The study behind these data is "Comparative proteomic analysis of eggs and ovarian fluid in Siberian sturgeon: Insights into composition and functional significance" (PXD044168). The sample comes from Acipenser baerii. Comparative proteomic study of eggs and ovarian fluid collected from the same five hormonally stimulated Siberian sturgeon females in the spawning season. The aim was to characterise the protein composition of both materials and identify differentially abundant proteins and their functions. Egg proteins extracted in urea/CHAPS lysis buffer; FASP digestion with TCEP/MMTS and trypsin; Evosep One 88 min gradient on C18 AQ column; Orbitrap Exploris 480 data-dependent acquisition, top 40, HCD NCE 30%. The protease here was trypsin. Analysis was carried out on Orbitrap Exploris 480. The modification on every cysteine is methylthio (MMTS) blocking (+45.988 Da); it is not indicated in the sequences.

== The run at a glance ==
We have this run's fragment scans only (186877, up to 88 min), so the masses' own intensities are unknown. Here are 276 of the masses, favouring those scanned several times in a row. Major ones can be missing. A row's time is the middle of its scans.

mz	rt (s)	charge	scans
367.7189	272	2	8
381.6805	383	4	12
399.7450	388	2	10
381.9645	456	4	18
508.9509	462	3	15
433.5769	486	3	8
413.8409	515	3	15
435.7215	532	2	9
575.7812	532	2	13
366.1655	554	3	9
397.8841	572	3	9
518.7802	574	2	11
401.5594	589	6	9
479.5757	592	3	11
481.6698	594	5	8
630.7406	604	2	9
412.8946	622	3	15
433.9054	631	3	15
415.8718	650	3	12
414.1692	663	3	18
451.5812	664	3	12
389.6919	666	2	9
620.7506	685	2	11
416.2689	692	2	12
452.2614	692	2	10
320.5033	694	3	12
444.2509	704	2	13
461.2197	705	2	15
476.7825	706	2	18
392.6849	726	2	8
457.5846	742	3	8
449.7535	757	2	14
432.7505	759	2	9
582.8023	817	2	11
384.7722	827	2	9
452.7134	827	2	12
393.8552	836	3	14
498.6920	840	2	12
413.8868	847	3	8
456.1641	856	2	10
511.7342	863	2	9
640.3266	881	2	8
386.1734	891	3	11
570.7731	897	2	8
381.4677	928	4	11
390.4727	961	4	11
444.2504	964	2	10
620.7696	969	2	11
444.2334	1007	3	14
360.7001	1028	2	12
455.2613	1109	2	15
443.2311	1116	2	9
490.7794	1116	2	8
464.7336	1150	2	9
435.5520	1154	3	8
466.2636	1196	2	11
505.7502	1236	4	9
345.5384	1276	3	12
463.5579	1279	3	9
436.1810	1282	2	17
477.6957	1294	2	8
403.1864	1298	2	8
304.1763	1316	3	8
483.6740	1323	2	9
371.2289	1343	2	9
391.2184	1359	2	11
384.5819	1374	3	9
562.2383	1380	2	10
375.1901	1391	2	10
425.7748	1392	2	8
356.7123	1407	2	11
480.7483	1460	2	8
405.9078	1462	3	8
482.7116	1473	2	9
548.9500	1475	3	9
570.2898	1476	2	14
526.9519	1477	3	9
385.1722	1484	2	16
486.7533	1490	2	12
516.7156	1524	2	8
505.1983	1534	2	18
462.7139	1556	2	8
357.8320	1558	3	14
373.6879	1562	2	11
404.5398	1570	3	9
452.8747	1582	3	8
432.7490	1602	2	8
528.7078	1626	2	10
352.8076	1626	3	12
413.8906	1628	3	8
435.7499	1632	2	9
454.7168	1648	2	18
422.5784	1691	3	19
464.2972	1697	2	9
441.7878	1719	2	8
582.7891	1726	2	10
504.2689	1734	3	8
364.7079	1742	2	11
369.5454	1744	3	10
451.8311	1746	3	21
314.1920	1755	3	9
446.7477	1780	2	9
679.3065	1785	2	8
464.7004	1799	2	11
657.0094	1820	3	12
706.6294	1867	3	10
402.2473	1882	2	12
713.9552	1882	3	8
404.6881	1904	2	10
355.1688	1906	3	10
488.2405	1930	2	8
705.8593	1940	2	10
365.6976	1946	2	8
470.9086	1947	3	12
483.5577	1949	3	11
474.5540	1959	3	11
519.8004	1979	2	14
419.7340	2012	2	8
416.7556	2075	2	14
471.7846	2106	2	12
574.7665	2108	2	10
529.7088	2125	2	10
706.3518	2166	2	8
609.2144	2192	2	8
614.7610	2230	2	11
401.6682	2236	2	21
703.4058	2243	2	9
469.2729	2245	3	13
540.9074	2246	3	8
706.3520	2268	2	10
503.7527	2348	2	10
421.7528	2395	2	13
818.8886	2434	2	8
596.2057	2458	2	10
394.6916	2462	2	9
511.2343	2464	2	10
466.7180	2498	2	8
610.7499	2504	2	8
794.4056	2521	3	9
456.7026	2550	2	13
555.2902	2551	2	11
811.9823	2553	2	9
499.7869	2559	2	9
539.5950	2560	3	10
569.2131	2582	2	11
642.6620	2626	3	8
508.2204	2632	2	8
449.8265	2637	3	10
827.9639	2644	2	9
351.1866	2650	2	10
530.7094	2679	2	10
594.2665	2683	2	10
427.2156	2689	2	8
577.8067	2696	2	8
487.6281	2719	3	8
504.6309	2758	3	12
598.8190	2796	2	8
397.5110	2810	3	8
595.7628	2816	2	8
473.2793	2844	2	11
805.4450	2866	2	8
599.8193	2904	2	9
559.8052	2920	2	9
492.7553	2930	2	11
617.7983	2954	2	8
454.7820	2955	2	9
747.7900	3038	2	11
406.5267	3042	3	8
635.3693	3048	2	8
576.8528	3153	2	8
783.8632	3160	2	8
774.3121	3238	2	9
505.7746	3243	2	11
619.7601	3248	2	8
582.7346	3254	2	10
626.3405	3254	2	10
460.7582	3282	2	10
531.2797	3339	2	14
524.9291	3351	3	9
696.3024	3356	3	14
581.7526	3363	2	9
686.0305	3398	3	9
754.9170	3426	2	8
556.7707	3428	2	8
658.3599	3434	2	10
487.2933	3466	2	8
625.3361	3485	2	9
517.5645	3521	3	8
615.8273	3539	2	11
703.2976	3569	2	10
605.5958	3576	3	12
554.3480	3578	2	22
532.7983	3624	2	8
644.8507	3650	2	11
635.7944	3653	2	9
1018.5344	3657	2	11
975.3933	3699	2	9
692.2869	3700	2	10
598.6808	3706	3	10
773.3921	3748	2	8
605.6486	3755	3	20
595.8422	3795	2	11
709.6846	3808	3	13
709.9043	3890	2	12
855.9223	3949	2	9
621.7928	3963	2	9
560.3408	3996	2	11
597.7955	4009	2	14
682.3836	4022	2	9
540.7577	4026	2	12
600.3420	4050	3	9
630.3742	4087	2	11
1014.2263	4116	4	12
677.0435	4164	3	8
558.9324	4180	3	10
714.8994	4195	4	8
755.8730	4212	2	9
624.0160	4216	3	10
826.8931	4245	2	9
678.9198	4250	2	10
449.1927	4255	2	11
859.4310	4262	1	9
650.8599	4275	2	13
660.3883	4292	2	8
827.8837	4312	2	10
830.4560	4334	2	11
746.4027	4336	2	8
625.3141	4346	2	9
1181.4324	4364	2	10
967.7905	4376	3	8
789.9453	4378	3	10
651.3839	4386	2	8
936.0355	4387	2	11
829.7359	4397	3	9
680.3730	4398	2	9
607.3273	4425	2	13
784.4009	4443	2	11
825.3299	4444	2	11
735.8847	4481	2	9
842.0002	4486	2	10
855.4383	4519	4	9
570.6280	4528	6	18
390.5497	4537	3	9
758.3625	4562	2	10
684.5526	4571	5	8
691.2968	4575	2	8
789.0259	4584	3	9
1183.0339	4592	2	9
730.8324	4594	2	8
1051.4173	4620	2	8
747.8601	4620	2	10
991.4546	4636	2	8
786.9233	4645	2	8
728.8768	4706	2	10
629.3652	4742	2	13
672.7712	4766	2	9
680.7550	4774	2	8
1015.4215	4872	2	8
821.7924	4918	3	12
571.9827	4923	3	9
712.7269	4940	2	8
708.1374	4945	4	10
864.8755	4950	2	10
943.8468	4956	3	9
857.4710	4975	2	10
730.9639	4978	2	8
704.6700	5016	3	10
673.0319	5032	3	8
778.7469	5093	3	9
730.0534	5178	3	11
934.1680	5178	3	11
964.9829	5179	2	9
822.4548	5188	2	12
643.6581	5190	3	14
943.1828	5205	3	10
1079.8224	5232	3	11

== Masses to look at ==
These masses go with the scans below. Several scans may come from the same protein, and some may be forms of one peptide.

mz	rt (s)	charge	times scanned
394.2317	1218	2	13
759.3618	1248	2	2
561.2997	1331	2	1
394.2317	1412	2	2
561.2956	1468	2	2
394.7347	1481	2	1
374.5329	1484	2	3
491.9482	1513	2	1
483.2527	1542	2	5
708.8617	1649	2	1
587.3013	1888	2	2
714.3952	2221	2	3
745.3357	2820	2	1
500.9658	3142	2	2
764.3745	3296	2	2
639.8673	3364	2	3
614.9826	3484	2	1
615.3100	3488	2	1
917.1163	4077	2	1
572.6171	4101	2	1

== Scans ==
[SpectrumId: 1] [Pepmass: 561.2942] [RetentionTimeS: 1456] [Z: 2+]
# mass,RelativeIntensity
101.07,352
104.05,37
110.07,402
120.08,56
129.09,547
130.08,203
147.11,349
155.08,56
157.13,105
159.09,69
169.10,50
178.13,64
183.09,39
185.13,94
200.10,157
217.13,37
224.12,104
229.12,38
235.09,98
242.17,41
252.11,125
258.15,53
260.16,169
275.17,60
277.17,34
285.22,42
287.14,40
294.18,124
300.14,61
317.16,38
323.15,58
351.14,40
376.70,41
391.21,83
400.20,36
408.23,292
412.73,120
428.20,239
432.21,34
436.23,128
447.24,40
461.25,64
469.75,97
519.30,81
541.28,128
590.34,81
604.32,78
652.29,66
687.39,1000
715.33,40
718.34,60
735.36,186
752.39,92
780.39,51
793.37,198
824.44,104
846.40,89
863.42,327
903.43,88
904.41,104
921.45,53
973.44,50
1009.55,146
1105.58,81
Likeliest peptide: IDLKENN(+0.98)FK
How sure: long shot
Other contenders: IDLKEN(+0.98)NFK, long shot
These differ only in where the modification sits.
What each peak is, assuming the first:
- immonium F, 120.08
- y1, 147.11
- b2, 229.12
- y2, 294.18
- y7 2+, 447.24
- y5, 652.29
- y6, 780.39

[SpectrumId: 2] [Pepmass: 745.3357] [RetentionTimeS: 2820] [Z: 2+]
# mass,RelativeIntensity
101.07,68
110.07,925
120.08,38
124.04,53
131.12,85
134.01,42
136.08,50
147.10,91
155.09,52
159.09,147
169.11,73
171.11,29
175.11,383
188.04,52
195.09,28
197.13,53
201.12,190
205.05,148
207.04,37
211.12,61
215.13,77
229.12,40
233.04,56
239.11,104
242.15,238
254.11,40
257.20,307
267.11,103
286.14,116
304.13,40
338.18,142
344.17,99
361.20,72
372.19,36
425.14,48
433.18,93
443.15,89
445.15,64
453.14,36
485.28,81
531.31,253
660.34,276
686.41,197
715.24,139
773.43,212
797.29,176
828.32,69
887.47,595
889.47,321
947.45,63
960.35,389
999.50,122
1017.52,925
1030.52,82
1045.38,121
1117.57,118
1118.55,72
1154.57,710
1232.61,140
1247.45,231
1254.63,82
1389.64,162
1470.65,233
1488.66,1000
Likeliest peptide: ACNHENIEGIWR isolated at M+2
How sure: likely
What each peak is:
- immonium H, 110.07
- immonium W, 159.09
- y2-NH3, 344.17
- y2, 361.20
- y4, 531.31
- y5, 660.34
- b6, 715.24
- y6, 773.43
- b7, 828.32
- y7, 887.47
- y8-NH3, 999.50

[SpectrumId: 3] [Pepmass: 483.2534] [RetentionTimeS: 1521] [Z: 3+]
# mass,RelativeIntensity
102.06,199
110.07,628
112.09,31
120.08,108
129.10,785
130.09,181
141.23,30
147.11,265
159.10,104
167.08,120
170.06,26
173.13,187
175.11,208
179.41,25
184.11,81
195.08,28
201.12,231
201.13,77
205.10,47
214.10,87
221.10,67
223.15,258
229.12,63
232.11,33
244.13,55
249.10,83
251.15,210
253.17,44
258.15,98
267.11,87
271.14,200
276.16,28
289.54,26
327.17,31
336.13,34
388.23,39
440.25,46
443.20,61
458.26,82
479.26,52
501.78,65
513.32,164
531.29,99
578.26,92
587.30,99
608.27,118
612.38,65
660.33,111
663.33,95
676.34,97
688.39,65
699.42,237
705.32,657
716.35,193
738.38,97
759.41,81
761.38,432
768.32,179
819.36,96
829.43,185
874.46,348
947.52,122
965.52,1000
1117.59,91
Likeliest peptide: VETDKLTENLER isolated at M+1
How sure: very likely
What each peak is:
- immonium E, 102.06
- immonium R-NH3, 112.09
- a2, 201.12
- b2, 229.12
- y8 2+, 501.78
- y4, 531.29
- y5, 660.33
- y6, 761.38
- y7, 874.46
- y9, 1117.59

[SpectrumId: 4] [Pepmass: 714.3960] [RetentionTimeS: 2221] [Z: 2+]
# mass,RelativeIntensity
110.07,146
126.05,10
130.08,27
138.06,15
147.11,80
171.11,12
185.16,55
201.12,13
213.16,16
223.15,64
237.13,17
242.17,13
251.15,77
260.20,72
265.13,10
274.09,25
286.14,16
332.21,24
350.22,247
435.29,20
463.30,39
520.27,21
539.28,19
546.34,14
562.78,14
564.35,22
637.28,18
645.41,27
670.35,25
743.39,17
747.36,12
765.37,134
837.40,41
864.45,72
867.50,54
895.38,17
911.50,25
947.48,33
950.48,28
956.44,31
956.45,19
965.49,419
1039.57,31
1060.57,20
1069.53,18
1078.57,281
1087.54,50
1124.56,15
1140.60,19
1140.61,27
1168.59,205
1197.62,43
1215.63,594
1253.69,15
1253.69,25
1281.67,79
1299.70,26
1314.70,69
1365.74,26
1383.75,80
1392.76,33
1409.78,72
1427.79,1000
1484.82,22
Likeliest peptide: LVHITVPEQELK, carrying a sodium ion in place of a proton (+21.982 Da) at an undetermined site
How sure: very likely
What each peak is:
- immonium H, 110.07
- y1-NH3, 130.08
- y1, 147.11
- int. TV, 201.12
- b2, 213.16
- int. HI-CO, 223.15
- int. VH, 237.13
- int. HI, 251.15
- y2, 260.20
- b3, 350.22
- b4, 463.30
- b5-H2O, 546.34
- b5, 564.35
- b6-H2O, 645.41
- y6-H2O, 747.36
- y6, 765.37
- y7, 864.45
- b8, 911.50
- y8-H2O, 947.48
- y8, 965.49
- y9-H2O, 1060.57
- y9, 1078.57
- a10, 1140.60
- b10, 1168.59
- y10-H2O, 1197.62
- y10, 1215.63
- a11, 1253.69
- b11, 1281.67
- y11, 1314.70
- p, 1427.79

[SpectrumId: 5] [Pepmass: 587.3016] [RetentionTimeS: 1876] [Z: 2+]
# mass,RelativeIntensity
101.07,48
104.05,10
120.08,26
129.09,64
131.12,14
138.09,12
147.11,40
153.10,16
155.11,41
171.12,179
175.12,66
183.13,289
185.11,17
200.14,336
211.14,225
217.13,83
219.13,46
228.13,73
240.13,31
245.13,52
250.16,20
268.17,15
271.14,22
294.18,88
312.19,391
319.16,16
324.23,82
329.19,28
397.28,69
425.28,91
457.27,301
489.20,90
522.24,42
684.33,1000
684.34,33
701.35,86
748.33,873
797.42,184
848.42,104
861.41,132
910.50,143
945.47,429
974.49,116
Likeliest peptide: TPLLPEEAM(+15.99)R isolated at M+1
How sure: near certain
What each peak is:
- immonium M, 104.05
- y1, 175.12
- b3-H2O, 294.18
- b3, 312.19
- int. PLL, 324.23
- y3-CH4SO, 329.19
- a4, 397.28
- b4, 425.28
- y4, 522.24
- y6-CH4SO, 684.33
- y6, 748.33
- y7-CH4SO, 797.42
- y7, 861.41
- y8-CH4SO, 910.50
- y8, 974.49

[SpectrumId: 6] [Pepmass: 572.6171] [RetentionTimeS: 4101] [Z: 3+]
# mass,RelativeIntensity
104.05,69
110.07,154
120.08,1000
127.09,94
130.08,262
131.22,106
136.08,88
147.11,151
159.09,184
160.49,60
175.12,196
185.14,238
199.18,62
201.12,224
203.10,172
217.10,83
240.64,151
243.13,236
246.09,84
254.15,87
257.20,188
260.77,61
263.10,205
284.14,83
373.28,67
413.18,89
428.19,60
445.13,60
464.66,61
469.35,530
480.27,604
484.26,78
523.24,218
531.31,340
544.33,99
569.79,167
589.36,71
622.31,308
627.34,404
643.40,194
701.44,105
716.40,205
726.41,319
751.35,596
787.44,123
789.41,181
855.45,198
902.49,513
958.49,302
Likeliest peptide: FDLNSPWEVFPAHR isolated at M+1
How sure: near certain
What each peak is:
- immonium H, 110.07
- immonium F, 120.08
- immonium W, 159.09
- y1, 175.12
- y4 2+, 240.64
- b2, 263.10
- int. PWE, 413.18
- y4, 480.27
- y9 2+, 569.79
- y5, 627.34
- y6, 726.41
- y7, 855.45

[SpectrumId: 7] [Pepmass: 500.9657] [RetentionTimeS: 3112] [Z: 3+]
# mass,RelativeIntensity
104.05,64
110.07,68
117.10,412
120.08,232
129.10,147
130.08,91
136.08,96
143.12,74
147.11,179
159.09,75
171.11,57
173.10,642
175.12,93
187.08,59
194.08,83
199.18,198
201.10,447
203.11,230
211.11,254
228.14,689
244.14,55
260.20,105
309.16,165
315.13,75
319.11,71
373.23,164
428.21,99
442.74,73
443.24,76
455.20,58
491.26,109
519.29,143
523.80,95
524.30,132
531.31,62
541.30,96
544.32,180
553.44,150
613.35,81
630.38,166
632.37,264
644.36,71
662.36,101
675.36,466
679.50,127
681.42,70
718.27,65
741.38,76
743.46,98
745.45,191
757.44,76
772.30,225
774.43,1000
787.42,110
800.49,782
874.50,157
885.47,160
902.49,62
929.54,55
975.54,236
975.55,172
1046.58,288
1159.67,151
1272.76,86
Likeliest peptide: VQLLATEIIEKSR isolated at M+1
How sure: near certain
What each peak is:
- y1, 175.12
- b2-NH3, 211.11
- b2, 228.14
- y2-H2O, 244.14
- y6 2+, 373.23
- y4, 519.29
- y9 2+, 523.80
- y9 2+ M+1, 524.30
- y5, 632.37
- y6, 745.45
- y7, 874.50
- y8, 975.55
- y9, 1046.58
- y10, 1159.67
- y11, 1272.76

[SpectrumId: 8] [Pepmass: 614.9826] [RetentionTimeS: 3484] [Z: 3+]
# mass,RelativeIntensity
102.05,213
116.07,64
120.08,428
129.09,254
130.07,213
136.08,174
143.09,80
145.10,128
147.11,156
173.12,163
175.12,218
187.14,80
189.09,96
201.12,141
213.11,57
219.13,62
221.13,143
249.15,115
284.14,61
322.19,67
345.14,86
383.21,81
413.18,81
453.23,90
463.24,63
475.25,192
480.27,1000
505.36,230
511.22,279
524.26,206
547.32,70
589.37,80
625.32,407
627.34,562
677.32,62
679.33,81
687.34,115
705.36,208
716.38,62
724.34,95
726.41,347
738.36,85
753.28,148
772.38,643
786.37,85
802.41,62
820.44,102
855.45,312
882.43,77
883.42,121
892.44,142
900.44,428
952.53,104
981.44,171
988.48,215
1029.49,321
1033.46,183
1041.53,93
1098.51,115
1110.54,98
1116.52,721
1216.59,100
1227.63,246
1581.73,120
Likeliest peptide: KFDLNSPWEVFPAHR
How sure: near certain
What each peak is:
- immonium E, 102.05
- immonium F, 120.08
- y1, 175.12
- y3, 383.21
- y4-NH3, 463.24
- y4, 480.27
- y5, 627.34
- b6, 705.36
- y6, 726.41
- b7, 802.41
- y7, 855.45
- b8, 988.48
- y8, 1041.53
- b10, 1216.59

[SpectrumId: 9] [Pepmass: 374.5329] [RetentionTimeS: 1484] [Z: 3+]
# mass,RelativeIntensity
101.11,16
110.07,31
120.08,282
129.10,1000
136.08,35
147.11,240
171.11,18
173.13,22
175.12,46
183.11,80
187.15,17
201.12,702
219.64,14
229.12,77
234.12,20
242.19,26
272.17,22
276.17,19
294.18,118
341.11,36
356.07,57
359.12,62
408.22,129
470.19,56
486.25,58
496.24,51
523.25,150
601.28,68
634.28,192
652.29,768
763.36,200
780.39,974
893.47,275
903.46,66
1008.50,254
Likeliest peptide: IDLKEN(+0.98)NFK
How sure: very likely
What each peak is:
- immonium K, 101.11
- immonium F, 120.08
- y1-H2O, 129.10
- y1, 147.11
- a2, 201.12
- b2, 229.12
- int. LK, 242.19
- y2-H2O, 276.17
- y2, 294.18
- int. EN(+0.98)N-H2O, 341.11
- int. EN(+0.98)N, 359.12
- y3, 408.22
- int. DLKE, 486.25
- y8-NH3 2+, 496.24
- y4, 523.25
- y5-H2O, 634.28
- y5, 652.29
- y6-NH3, 763.36
- y6, 780.39
- y7, 893.47
- y8, 1008.50

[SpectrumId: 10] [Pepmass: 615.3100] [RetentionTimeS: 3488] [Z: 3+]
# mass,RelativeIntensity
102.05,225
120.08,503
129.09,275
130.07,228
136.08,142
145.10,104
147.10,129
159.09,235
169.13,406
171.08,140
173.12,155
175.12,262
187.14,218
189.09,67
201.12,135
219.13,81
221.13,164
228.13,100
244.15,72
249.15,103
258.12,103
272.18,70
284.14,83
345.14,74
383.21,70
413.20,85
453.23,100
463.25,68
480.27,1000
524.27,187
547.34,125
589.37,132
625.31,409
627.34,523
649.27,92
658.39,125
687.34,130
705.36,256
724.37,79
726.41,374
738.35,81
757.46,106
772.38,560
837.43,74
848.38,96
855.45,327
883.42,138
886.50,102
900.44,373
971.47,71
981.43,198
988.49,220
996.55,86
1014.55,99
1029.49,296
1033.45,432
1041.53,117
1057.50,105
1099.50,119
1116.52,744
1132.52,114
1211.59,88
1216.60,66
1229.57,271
Likeliest peptide: KFDLNSPWEVFPAHR isolated at M+1
How sure: very likely
What each peak is:
- immonium E, 102.05
- immonium F, 120.08
- immonium W, 159.09
- y1, 175.12
- y3, 383.21
- y4-NH3, 463.25
- y4, 480.27
- y5, 627.34
- b6-H2O, 687.34
- b6, 705.36
- y6, 726.41
- y7-H2O, 837.43
- y7, 855.45
- b8-NH3, 971.47
- b8, 988.49
- y8, 1041.53
- b10, 1216.60

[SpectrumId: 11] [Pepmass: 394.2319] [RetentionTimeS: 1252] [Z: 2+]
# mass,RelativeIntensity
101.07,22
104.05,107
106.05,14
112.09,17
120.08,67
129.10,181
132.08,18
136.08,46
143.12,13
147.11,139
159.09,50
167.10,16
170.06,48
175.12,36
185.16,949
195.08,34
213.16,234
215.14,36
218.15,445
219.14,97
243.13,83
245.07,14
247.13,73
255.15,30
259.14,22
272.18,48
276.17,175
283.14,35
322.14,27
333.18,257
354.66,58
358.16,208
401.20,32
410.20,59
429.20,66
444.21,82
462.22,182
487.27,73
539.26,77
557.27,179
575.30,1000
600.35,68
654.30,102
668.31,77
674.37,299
Likeliest peptide: LVLEDAK
How sure: very likely
What each peak is:
- y1-H2O, 129.10
- y1, 147.11
- a2, 185.16
- b2, 213.16
- int. LE-CO, 215.14
- y2, 218.15
- int. LE, 243.13
- y3, 333.18
- int. LED, 358.16
- int. LEDA, 429.20
- y4-H2O, 444.21
- y4, 462.22
- y5, 575.30
- y6, 674.37

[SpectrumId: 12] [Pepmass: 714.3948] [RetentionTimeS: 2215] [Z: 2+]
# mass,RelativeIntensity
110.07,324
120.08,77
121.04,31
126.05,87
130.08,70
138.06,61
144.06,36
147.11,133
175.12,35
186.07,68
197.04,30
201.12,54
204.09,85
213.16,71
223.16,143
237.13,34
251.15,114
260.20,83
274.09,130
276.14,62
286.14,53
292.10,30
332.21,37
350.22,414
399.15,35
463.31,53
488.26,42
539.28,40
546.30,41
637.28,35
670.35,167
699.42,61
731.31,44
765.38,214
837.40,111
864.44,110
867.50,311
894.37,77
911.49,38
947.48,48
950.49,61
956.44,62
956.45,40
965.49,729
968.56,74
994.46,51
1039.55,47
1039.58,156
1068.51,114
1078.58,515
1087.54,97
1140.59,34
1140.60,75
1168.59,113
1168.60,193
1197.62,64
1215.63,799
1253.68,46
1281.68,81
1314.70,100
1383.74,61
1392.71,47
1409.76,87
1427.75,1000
The same precursor as scan 4 and at about the same time. Recurring here: that scan's y1, y2, y6, y7, y8, y9, y10 and y11.
Likeliest peptide: LVHITVPEQELK + a sodium ion in place of a proton (+21.982 Da) (site open)
How sure: very likely
What each peak is:
- immonium H, 110.07
- y1, 147.11
- int. TV, 201.12
- b2, 213.16
- int. HI-CO, 223.16
- int. VH, 237.13
- int. HI, 251.15
- y2, 260.20
- b3, 350.22
- b4, 463.31
- y6, 765.38
- y7, 864.44
- b8, 911.49
- y8-H2O, 947.48
- y8, 965.49
- b9, 1039.55
- y9, 1078.58
- a10, 1140.60
- b10, 1168.60
- y10-H2O, 1197.62
- y10, 1215.63
- a11, 1253.68
- b11, 1281.68
- y11, 1314.70

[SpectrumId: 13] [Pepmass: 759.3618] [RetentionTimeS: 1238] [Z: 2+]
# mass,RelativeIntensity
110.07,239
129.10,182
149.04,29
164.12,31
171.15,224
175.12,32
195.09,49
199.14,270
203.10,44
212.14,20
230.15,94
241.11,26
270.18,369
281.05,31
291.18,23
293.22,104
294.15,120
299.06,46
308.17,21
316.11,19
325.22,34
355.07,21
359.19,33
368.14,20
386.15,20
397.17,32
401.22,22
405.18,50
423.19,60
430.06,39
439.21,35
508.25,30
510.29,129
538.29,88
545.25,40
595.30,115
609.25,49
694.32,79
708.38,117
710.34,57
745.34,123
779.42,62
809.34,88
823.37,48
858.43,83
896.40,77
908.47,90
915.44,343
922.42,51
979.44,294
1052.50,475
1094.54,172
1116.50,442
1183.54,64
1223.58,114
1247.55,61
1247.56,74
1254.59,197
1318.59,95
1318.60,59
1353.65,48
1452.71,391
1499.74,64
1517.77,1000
Likeliest peptide: VVAMHGLAEADEM(+15.99)K isolated at M+1
How sure: near certain
What each peak is:
- immonium H, 110.07
- y1-H2O, 129.10
- a2, 171.15
- int. HG, 195.09
- b2, 199.14
- y2-CH4SO, 230.15
- b3, 270.18
- y2, 294.15
- int. HGL, 308.17
- int. EAD, 316.11
- y3-CH4SO, 359.19
- int. AMHG, 397.17
- b4, 401.22
- y3-H2O, 405.18
- y3, 423.19
- int. VAMH, 439.21
- a5, 510.29
- b5, 538.29
- b6, 595.30
- y5, 609.25
- b7, 708.38
- y7-CH4SO, 745.34
- b8, 779.42
- y7, 809.34
- y8-CH4SO, 858.43
- b9, 908.47
- y9-CH4SO, 915.44
- y8, 922.42
- y9, 979.44
- y10-CH4SO, 1052.50
- b11, 1094.54
- y10, 1116.50
- y11-CH4SO, 1183.54
- b12, 1223.58
- y11, 1247.55
- y12-CH4SO, 1254.59
- y12, 1318.59
- y13-CH4SO, 1353.65

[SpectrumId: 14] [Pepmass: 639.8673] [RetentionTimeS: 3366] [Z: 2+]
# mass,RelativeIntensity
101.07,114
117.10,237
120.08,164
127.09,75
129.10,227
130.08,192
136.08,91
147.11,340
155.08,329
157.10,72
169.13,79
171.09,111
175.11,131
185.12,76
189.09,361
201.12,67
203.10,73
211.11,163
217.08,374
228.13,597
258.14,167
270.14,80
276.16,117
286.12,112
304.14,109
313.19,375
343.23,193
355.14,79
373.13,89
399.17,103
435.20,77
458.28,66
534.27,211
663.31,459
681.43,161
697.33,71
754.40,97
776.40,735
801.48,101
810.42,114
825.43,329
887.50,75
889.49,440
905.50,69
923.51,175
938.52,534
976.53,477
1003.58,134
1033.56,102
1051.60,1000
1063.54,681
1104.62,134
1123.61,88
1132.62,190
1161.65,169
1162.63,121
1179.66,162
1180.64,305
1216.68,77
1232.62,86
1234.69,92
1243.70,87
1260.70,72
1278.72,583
Likeliest peptide: VQLLATEIIEK, carrying a sodium ion in place of a proton (+21.982 Da) at an undetermined site
How sure: very likely
What each peak is:
- y1-NH3, 130.08
- y1, 147.11
- b2-NH3, 211.11
- b2, 228.13
- y2-H2O, 258.14
- y2, 276.16
- y6, 754.40
- y7, 825.43
- y8, 938.52
- b9, 1003.58
- y9, 1051.60
- a10, 1104.62
- b10, 1132.62
- y10-H2O, 1161.65
- y10-NH3, 1162.63
- y10, 1179.66
- p, 1278.72

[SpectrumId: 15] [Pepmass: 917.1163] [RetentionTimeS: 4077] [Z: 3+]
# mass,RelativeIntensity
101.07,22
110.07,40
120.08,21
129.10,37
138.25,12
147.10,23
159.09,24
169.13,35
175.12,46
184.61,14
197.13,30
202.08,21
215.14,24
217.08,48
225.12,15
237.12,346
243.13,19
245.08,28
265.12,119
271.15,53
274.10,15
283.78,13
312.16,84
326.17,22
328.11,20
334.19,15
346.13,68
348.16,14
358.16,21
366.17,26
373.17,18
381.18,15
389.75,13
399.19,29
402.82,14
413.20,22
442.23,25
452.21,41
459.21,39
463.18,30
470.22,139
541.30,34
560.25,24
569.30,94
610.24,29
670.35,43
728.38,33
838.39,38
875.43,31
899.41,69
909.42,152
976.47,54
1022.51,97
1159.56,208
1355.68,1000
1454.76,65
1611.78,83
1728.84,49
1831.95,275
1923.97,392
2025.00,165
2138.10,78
Likeliest peptide: TYTDELTPVDSAVPVHLAANWYER isolated at M+2
How sure: near certain
What each peak is:
- immonium H, 110.07
- immonium W, 159.09
- int. PV-CO, 169.13
- y1, 175.12
- int. PV, 197.13
- int. LT, 215.14
- int. TD, 217.08
- int. EL-H2O, 225.12
- a2, 237.12
- int. EL, 243.13
- int. DE, 245.08
- b2, 265.12
- int. DSA, 274.10
- int. PVD, 312.16
- int. TDE-H2O, 328.11
- int. PVH, 334.19
- int. TDE, 346.13
- b3, 366.17
- int. VDSA, 373.17
- int. PVDS, 399.19
- int. TPVD, 413.20
- int. TDEL, 459.21
- b4-H2O, 463.18
- int. PVDSA, 470.22
- int. PVDSAV, 569.30
- b5, 610.24
- y6, 838.39
- y7, 909.42
- y8, 1022.51
- y9, 1159.56
- y11, 1355.68
- y12, 1454.76
- y17, 1923.97
- y19, 2138.10

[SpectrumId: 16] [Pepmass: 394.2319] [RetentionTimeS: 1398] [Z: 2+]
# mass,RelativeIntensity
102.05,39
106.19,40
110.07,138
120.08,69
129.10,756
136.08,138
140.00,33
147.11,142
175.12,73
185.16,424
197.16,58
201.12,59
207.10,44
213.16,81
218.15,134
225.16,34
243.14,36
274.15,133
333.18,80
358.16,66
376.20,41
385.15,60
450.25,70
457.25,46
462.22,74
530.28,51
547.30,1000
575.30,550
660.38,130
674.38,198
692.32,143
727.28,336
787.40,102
The same precursor as scan 11, but 2 min later. The peaks in common include that scan's b2, y1, y2, y3, y4, y5 and y6.
Likeliest peptide: LVLEDAK
How sure: near certain
What each peak is:
- immonium E, 102.05
- y1-H2O, 129.10
- y1, 147.11
- a2, 185.16
- y2-NH3, 201.12
- b2, 213.16
- y2, 218.15
- y3, 333.18
- int. LED, 358.16
- y4, 462.22
- y5, 575.30
- y6, 674.38

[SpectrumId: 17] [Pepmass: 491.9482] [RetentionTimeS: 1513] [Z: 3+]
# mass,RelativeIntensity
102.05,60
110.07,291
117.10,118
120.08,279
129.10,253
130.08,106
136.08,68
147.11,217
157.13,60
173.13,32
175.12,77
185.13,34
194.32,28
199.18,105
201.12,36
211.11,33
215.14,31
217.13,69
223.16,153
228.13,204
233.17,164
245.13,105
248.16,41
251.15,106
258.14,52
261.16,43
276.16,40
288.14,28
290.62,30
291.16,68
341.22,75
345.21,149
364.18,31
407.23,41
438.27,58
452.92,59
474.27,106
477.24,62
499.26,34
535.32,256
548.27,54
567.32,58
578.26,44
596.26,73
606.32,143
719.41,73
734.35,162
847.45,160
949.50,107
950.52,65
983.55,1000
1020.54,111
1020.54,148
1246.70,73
Likeliest peptide: VQLLATEISEKSR
How sure: near certain
What each peak is:
- immonium E, 102.05
- y1, 175.12
- b2-NH3, 211.11
- b2, 228.13
- b3, 341.22
- y10 2+, 567.32
- y5, 606.32
- y6, 719.41
- y8, 949.50
- y9, 1020.54
- y11, 1246.70

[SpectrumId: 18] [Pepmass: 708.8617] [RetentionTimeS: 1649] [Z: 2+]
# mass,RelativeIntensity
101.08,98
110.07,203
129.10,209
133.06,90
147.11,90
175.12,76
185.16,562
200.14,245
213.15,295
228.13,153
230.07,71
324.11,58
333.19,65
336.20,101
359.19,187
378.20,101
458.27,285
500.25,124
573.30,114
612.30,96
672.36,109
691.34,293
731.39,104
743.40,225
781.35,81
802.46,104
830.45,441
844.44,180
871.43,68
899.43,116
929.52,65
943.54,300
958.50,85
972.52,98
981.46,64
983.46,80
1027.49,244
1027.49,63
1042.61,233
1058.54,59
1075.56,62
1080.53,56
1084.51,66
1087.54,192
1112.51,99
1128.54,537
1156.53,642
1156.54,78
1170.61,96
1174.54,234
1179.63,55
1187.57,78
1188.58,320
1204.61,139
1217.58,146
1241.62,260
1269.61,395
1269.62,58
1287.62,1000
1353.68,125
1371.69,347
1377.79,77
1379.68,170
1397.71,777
Likeliest peptide: NLTDQTAVDVPSR isolated at M+1
How sure: near certain
What each peak is:
- y1, 175.12
- a2, 200.14
- b2, 228.13
- y4, 458.27
- y5, 573.30
- y6, 672.36
- y7, 743.40
- y8, 844.44
- y9, 972.52
- y10, 1087.54
- y11, 1188.58
- b12, 1241.62

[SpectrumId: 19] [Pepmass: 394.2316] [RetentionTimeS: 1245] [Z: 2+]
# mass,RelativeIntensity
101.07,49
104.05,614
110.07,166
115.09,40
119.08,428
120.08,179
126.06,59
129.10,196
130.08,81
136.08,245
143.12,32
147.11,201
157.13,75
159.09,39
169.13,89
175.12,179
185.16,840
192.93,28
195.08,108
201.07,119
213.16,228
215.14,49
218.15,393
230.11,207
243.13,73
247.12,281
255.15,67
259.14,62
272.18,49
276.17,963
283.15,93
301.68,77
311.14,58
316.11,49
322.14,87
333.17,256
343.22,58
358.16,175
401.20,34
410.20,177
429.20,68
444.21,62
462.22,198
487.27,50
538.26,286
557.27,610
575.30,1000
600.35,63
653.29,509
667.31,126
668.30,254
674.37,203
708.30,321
The same precursor as scan 11 and at about the same time. Shared peaks include scan 11's b2, y1, y2, y3, y4, y5 and y6.
Likeliest peptide: LVLEDAK
How sure: very likely
What each peak is:
- y1-H2O, 129.10
- y1, 147.11
- a2, 185.16
- b2, 213.16
- y2, 218.15
- int. EDA, 316.11
- y3, 333.17
- int. LED, 358.16
- int. LEDA, 429.20
- y4-H2O, 444.21
- y4, 462.22
- y5, 575.30
- y6, 674.37

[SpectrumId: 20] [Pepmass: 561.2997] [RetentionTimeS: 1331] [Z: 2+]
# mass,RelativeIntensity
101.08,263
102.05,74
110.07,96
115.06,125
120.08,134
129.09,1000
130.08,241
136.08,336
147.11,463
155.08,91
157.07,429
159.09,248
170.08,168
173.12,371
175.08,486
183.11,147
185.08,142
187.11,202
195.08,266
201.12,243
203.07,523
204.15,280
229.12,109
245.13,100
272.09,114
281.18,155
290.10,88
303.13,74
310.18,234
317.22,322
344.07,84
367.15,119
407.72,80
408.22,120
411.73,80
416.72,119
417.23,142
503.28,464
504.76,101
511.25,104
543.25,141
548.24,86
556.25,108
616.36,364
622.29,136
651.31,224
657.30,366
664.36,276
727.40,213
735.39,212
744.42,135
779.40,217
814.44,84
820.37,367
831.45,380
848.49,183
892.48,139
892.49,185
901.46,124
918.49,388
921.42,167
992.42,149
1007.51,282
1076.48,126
Likeliest peptide: IDLKENNFK isolated at M+1
How sure: likely
What each peak is:
- immonium F, 120.08
- y1, 147.11
- a2, 201.12
- b2, 229.12
- y3, 408.22
- y5, 651.31
- y6, 779.40
- y7, 892.49
- y8, 1007.51

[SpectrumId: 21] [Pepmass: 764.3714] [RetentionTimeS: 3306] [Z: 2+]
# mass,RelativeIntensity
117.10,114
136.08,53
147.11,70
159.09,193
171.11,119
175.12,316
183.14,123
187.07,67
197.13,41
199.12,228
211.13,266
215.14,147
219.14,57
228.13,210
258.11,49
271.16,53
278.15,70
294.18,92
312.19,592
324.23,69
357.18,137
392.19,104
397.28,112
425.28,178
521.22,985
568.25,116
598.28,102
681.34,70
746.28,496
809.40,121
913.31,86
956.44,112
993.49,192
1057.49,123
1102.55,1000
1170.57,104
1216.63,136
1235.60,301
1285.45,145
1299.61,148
Likeliest peptide: VQELTM(+15.99)QLFMDR isolated at M+1
How sure: near certain
What each peak is:
- y1, 175.12
- b2, 228.13
- b3, 357.18
- y4, 568.25
- y5, 681.34
- y6, 809.40
- y7, 956.44
- y8-CH4SO, 993.49
- y8, 1057.49
- y9, 1170.57
- y10-CH4SO, 1235.60
- y10, 1299.61

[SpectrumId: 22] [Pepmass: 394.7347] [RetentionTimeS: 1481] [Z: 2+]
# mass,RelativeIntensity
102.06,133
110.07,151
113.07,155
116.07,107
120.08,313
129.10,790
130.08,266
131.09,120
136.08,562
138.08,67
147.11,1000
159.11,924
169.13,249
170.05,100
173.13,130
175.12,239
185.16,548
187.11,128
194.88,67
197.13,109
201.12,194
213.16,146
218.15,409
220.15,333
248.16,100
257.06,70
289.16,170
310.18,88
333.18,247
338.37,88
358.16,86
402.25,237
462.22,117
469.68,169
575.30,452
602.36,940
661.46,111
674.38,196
Likeliest peptide: LVLEDAK isolated at M+1
How sure: near certain
What each peak is:
- immonium E, 102.06
- y1-H2O, 129.10
- y1, 147.11
- a2, 185.16
- y2-NH3, 201.12
- b2, 213.16
- y2, 218.15
- y3, 333.18
- y4, 462.22
- y5, 575.30
- y6, 674.38

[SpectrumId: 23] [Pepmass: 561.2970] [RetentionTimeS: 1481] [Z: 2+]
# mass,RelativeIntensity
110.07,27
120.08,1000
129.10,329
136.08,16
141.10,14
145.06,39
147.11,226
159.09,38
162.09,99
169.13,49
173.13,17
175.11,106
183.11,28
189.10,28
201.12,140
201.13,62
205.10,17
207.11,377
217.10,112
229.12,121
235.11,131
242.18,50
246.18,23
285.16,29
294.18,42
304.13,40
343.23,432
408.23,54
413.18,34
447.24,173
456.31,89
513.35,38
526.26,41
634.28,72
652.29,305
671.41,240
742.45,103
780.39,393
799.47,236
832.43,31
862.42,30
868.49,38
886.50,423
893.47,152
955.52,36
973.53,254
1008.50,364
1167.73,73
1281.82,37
The same neutral mass as scan 9, in a different charge state and at about the same time. Shared peaks include scan 9's b2, y2, y3, y5, y6, y7 and y8.
Likeliest peptide: IDLKEN(+0.98)NFK
How sure: very likely
What each peak is:
- immonium F, 120.08
- a2, 201.12
- b2, 229.12
- y2, 294.18
- y3, 408.23
- y7 2+, 447.24
- y5-H2O, 634.28
- y5, 652.29
- y6, 780.39
- y7, 893.47
- y8, 1008.50

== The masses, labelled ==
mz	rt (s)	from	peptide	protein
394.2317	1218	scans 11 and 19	LVLEDAK	a variant or close relative of Vitellogenin (E1AW13)
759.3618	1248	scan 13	VVAMHGLAEADEM(+15.99)K isolated at M+1	a variant or close relative of Vitellogenin (E1AW13)
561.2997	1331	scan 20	IDLKENNFK isolated at M+1 (uncertain)	a variant or close relative of Vitellogenin (E1AW13), if the peptide is right
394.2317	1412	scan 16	LVLEDAK	a variant or close relative of Vitellogenin (E1AW13)
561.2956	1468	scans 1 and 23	IDLKEN(+0.98)NFK	a variant or close relative of Vitellogenin (E1AW13)
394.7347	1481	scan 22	LVLEDAK isolated at M+1	a variant or close relative of Vitellogenin (E1AW13)
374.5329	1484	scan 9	IDLKEN(+0.98)NFK	a variant or close relative of Vitellogenin (E1AW13)
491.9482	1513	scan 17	VQLLATEISEKSR	a variant or close relative of Vitellogenin (E1AW13)
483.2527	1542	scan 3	VETDKLTENLER isolated at M+1	a variant or close relative of Vitellogenin (E1AW13)
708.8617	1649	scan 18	NLTDQTAVDVPSR isolated at M+1	NADH dehydrogenase [ubiquinone] iron-sulfur protein 3, mitochondrial (A0A444UGW3)
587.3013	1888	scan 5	TPLLPEEAM(+15.99)R isolated at M+1	a variant or close relative of Vitellogenin (E1AW13)
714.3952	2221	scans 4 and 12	LVHITVPEQELK with a sodium ion in place of a proton (+21.982 Da) (unlocalised)	a variant or close relative of Vitellogenin (E1AW13)
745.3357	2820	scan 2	ACNHENIEGIWR isolated at M+2 (uncertain)	a variant or close relative of Vitellogenin (E1AW13), if the peptide is right
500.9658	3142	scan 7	VQLLATEIIEKSR isolated at M+1	a variant or close relative of Vitellogenin (E1AW13)
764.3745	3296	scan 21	VQELTM(+15.99)QLFMDR isolated at M+1	a variant or close relative of Vitellogenin (E1AW13)
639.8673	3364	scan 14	VQLLATEIIEK with a sodium ion in place of a proton (+21.982 Da) (unlocalised)	a variant or close relative of Vitellogenin (E1AW13)
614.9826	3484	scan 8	KFDLNSPWEVFPAHR	NADH dehydrogenase [ubiquinone] iron-sulfur protein 3, mitochondrial (A0A444UGW3)
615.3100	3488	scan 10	KFDLNSPWEVFPAHR isolated at M+1	NADH dehydrogenase [ubiquinone] iron-sulfur protein 3, mitochondrial (A0A444UGW3)
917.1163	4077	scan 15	TYTDELTPVDSAVPVHLAANWYER isolated at M+2	NADH dehydrogenase [ubiquinone] iron-sulfur protein 3, mitochondrial (A0A444UGW3)
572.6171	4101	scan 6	FDLNSPWEVFPAHR isolated at M+1	NADH dehydrogenase [ubiquinone] iron-sulfur protein 3, mitochondrial (A0A444UGW3)

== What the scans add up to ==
- Scans 3, 4, 5, 7, 9, 11, 12, 13, 14, 16, 17, 19, 21, 22 and 23: 10 peptides of Vitellogenin (E1AW13, Acipenser baerii) or of its close relatives. Scans 1, 2 and 20 may belong here too.
- Scans 6, 8, 10, 15 and 18: 4 peptides of NADH dehydrogenase [ubiquinone] iron-sulfur protein 3, mitochondrial (EOD39_1105, A0A444UGW3, Acipenser ruthenus). These scans cover residues 84-96, 119-142 and 206-220 of its 229 residues.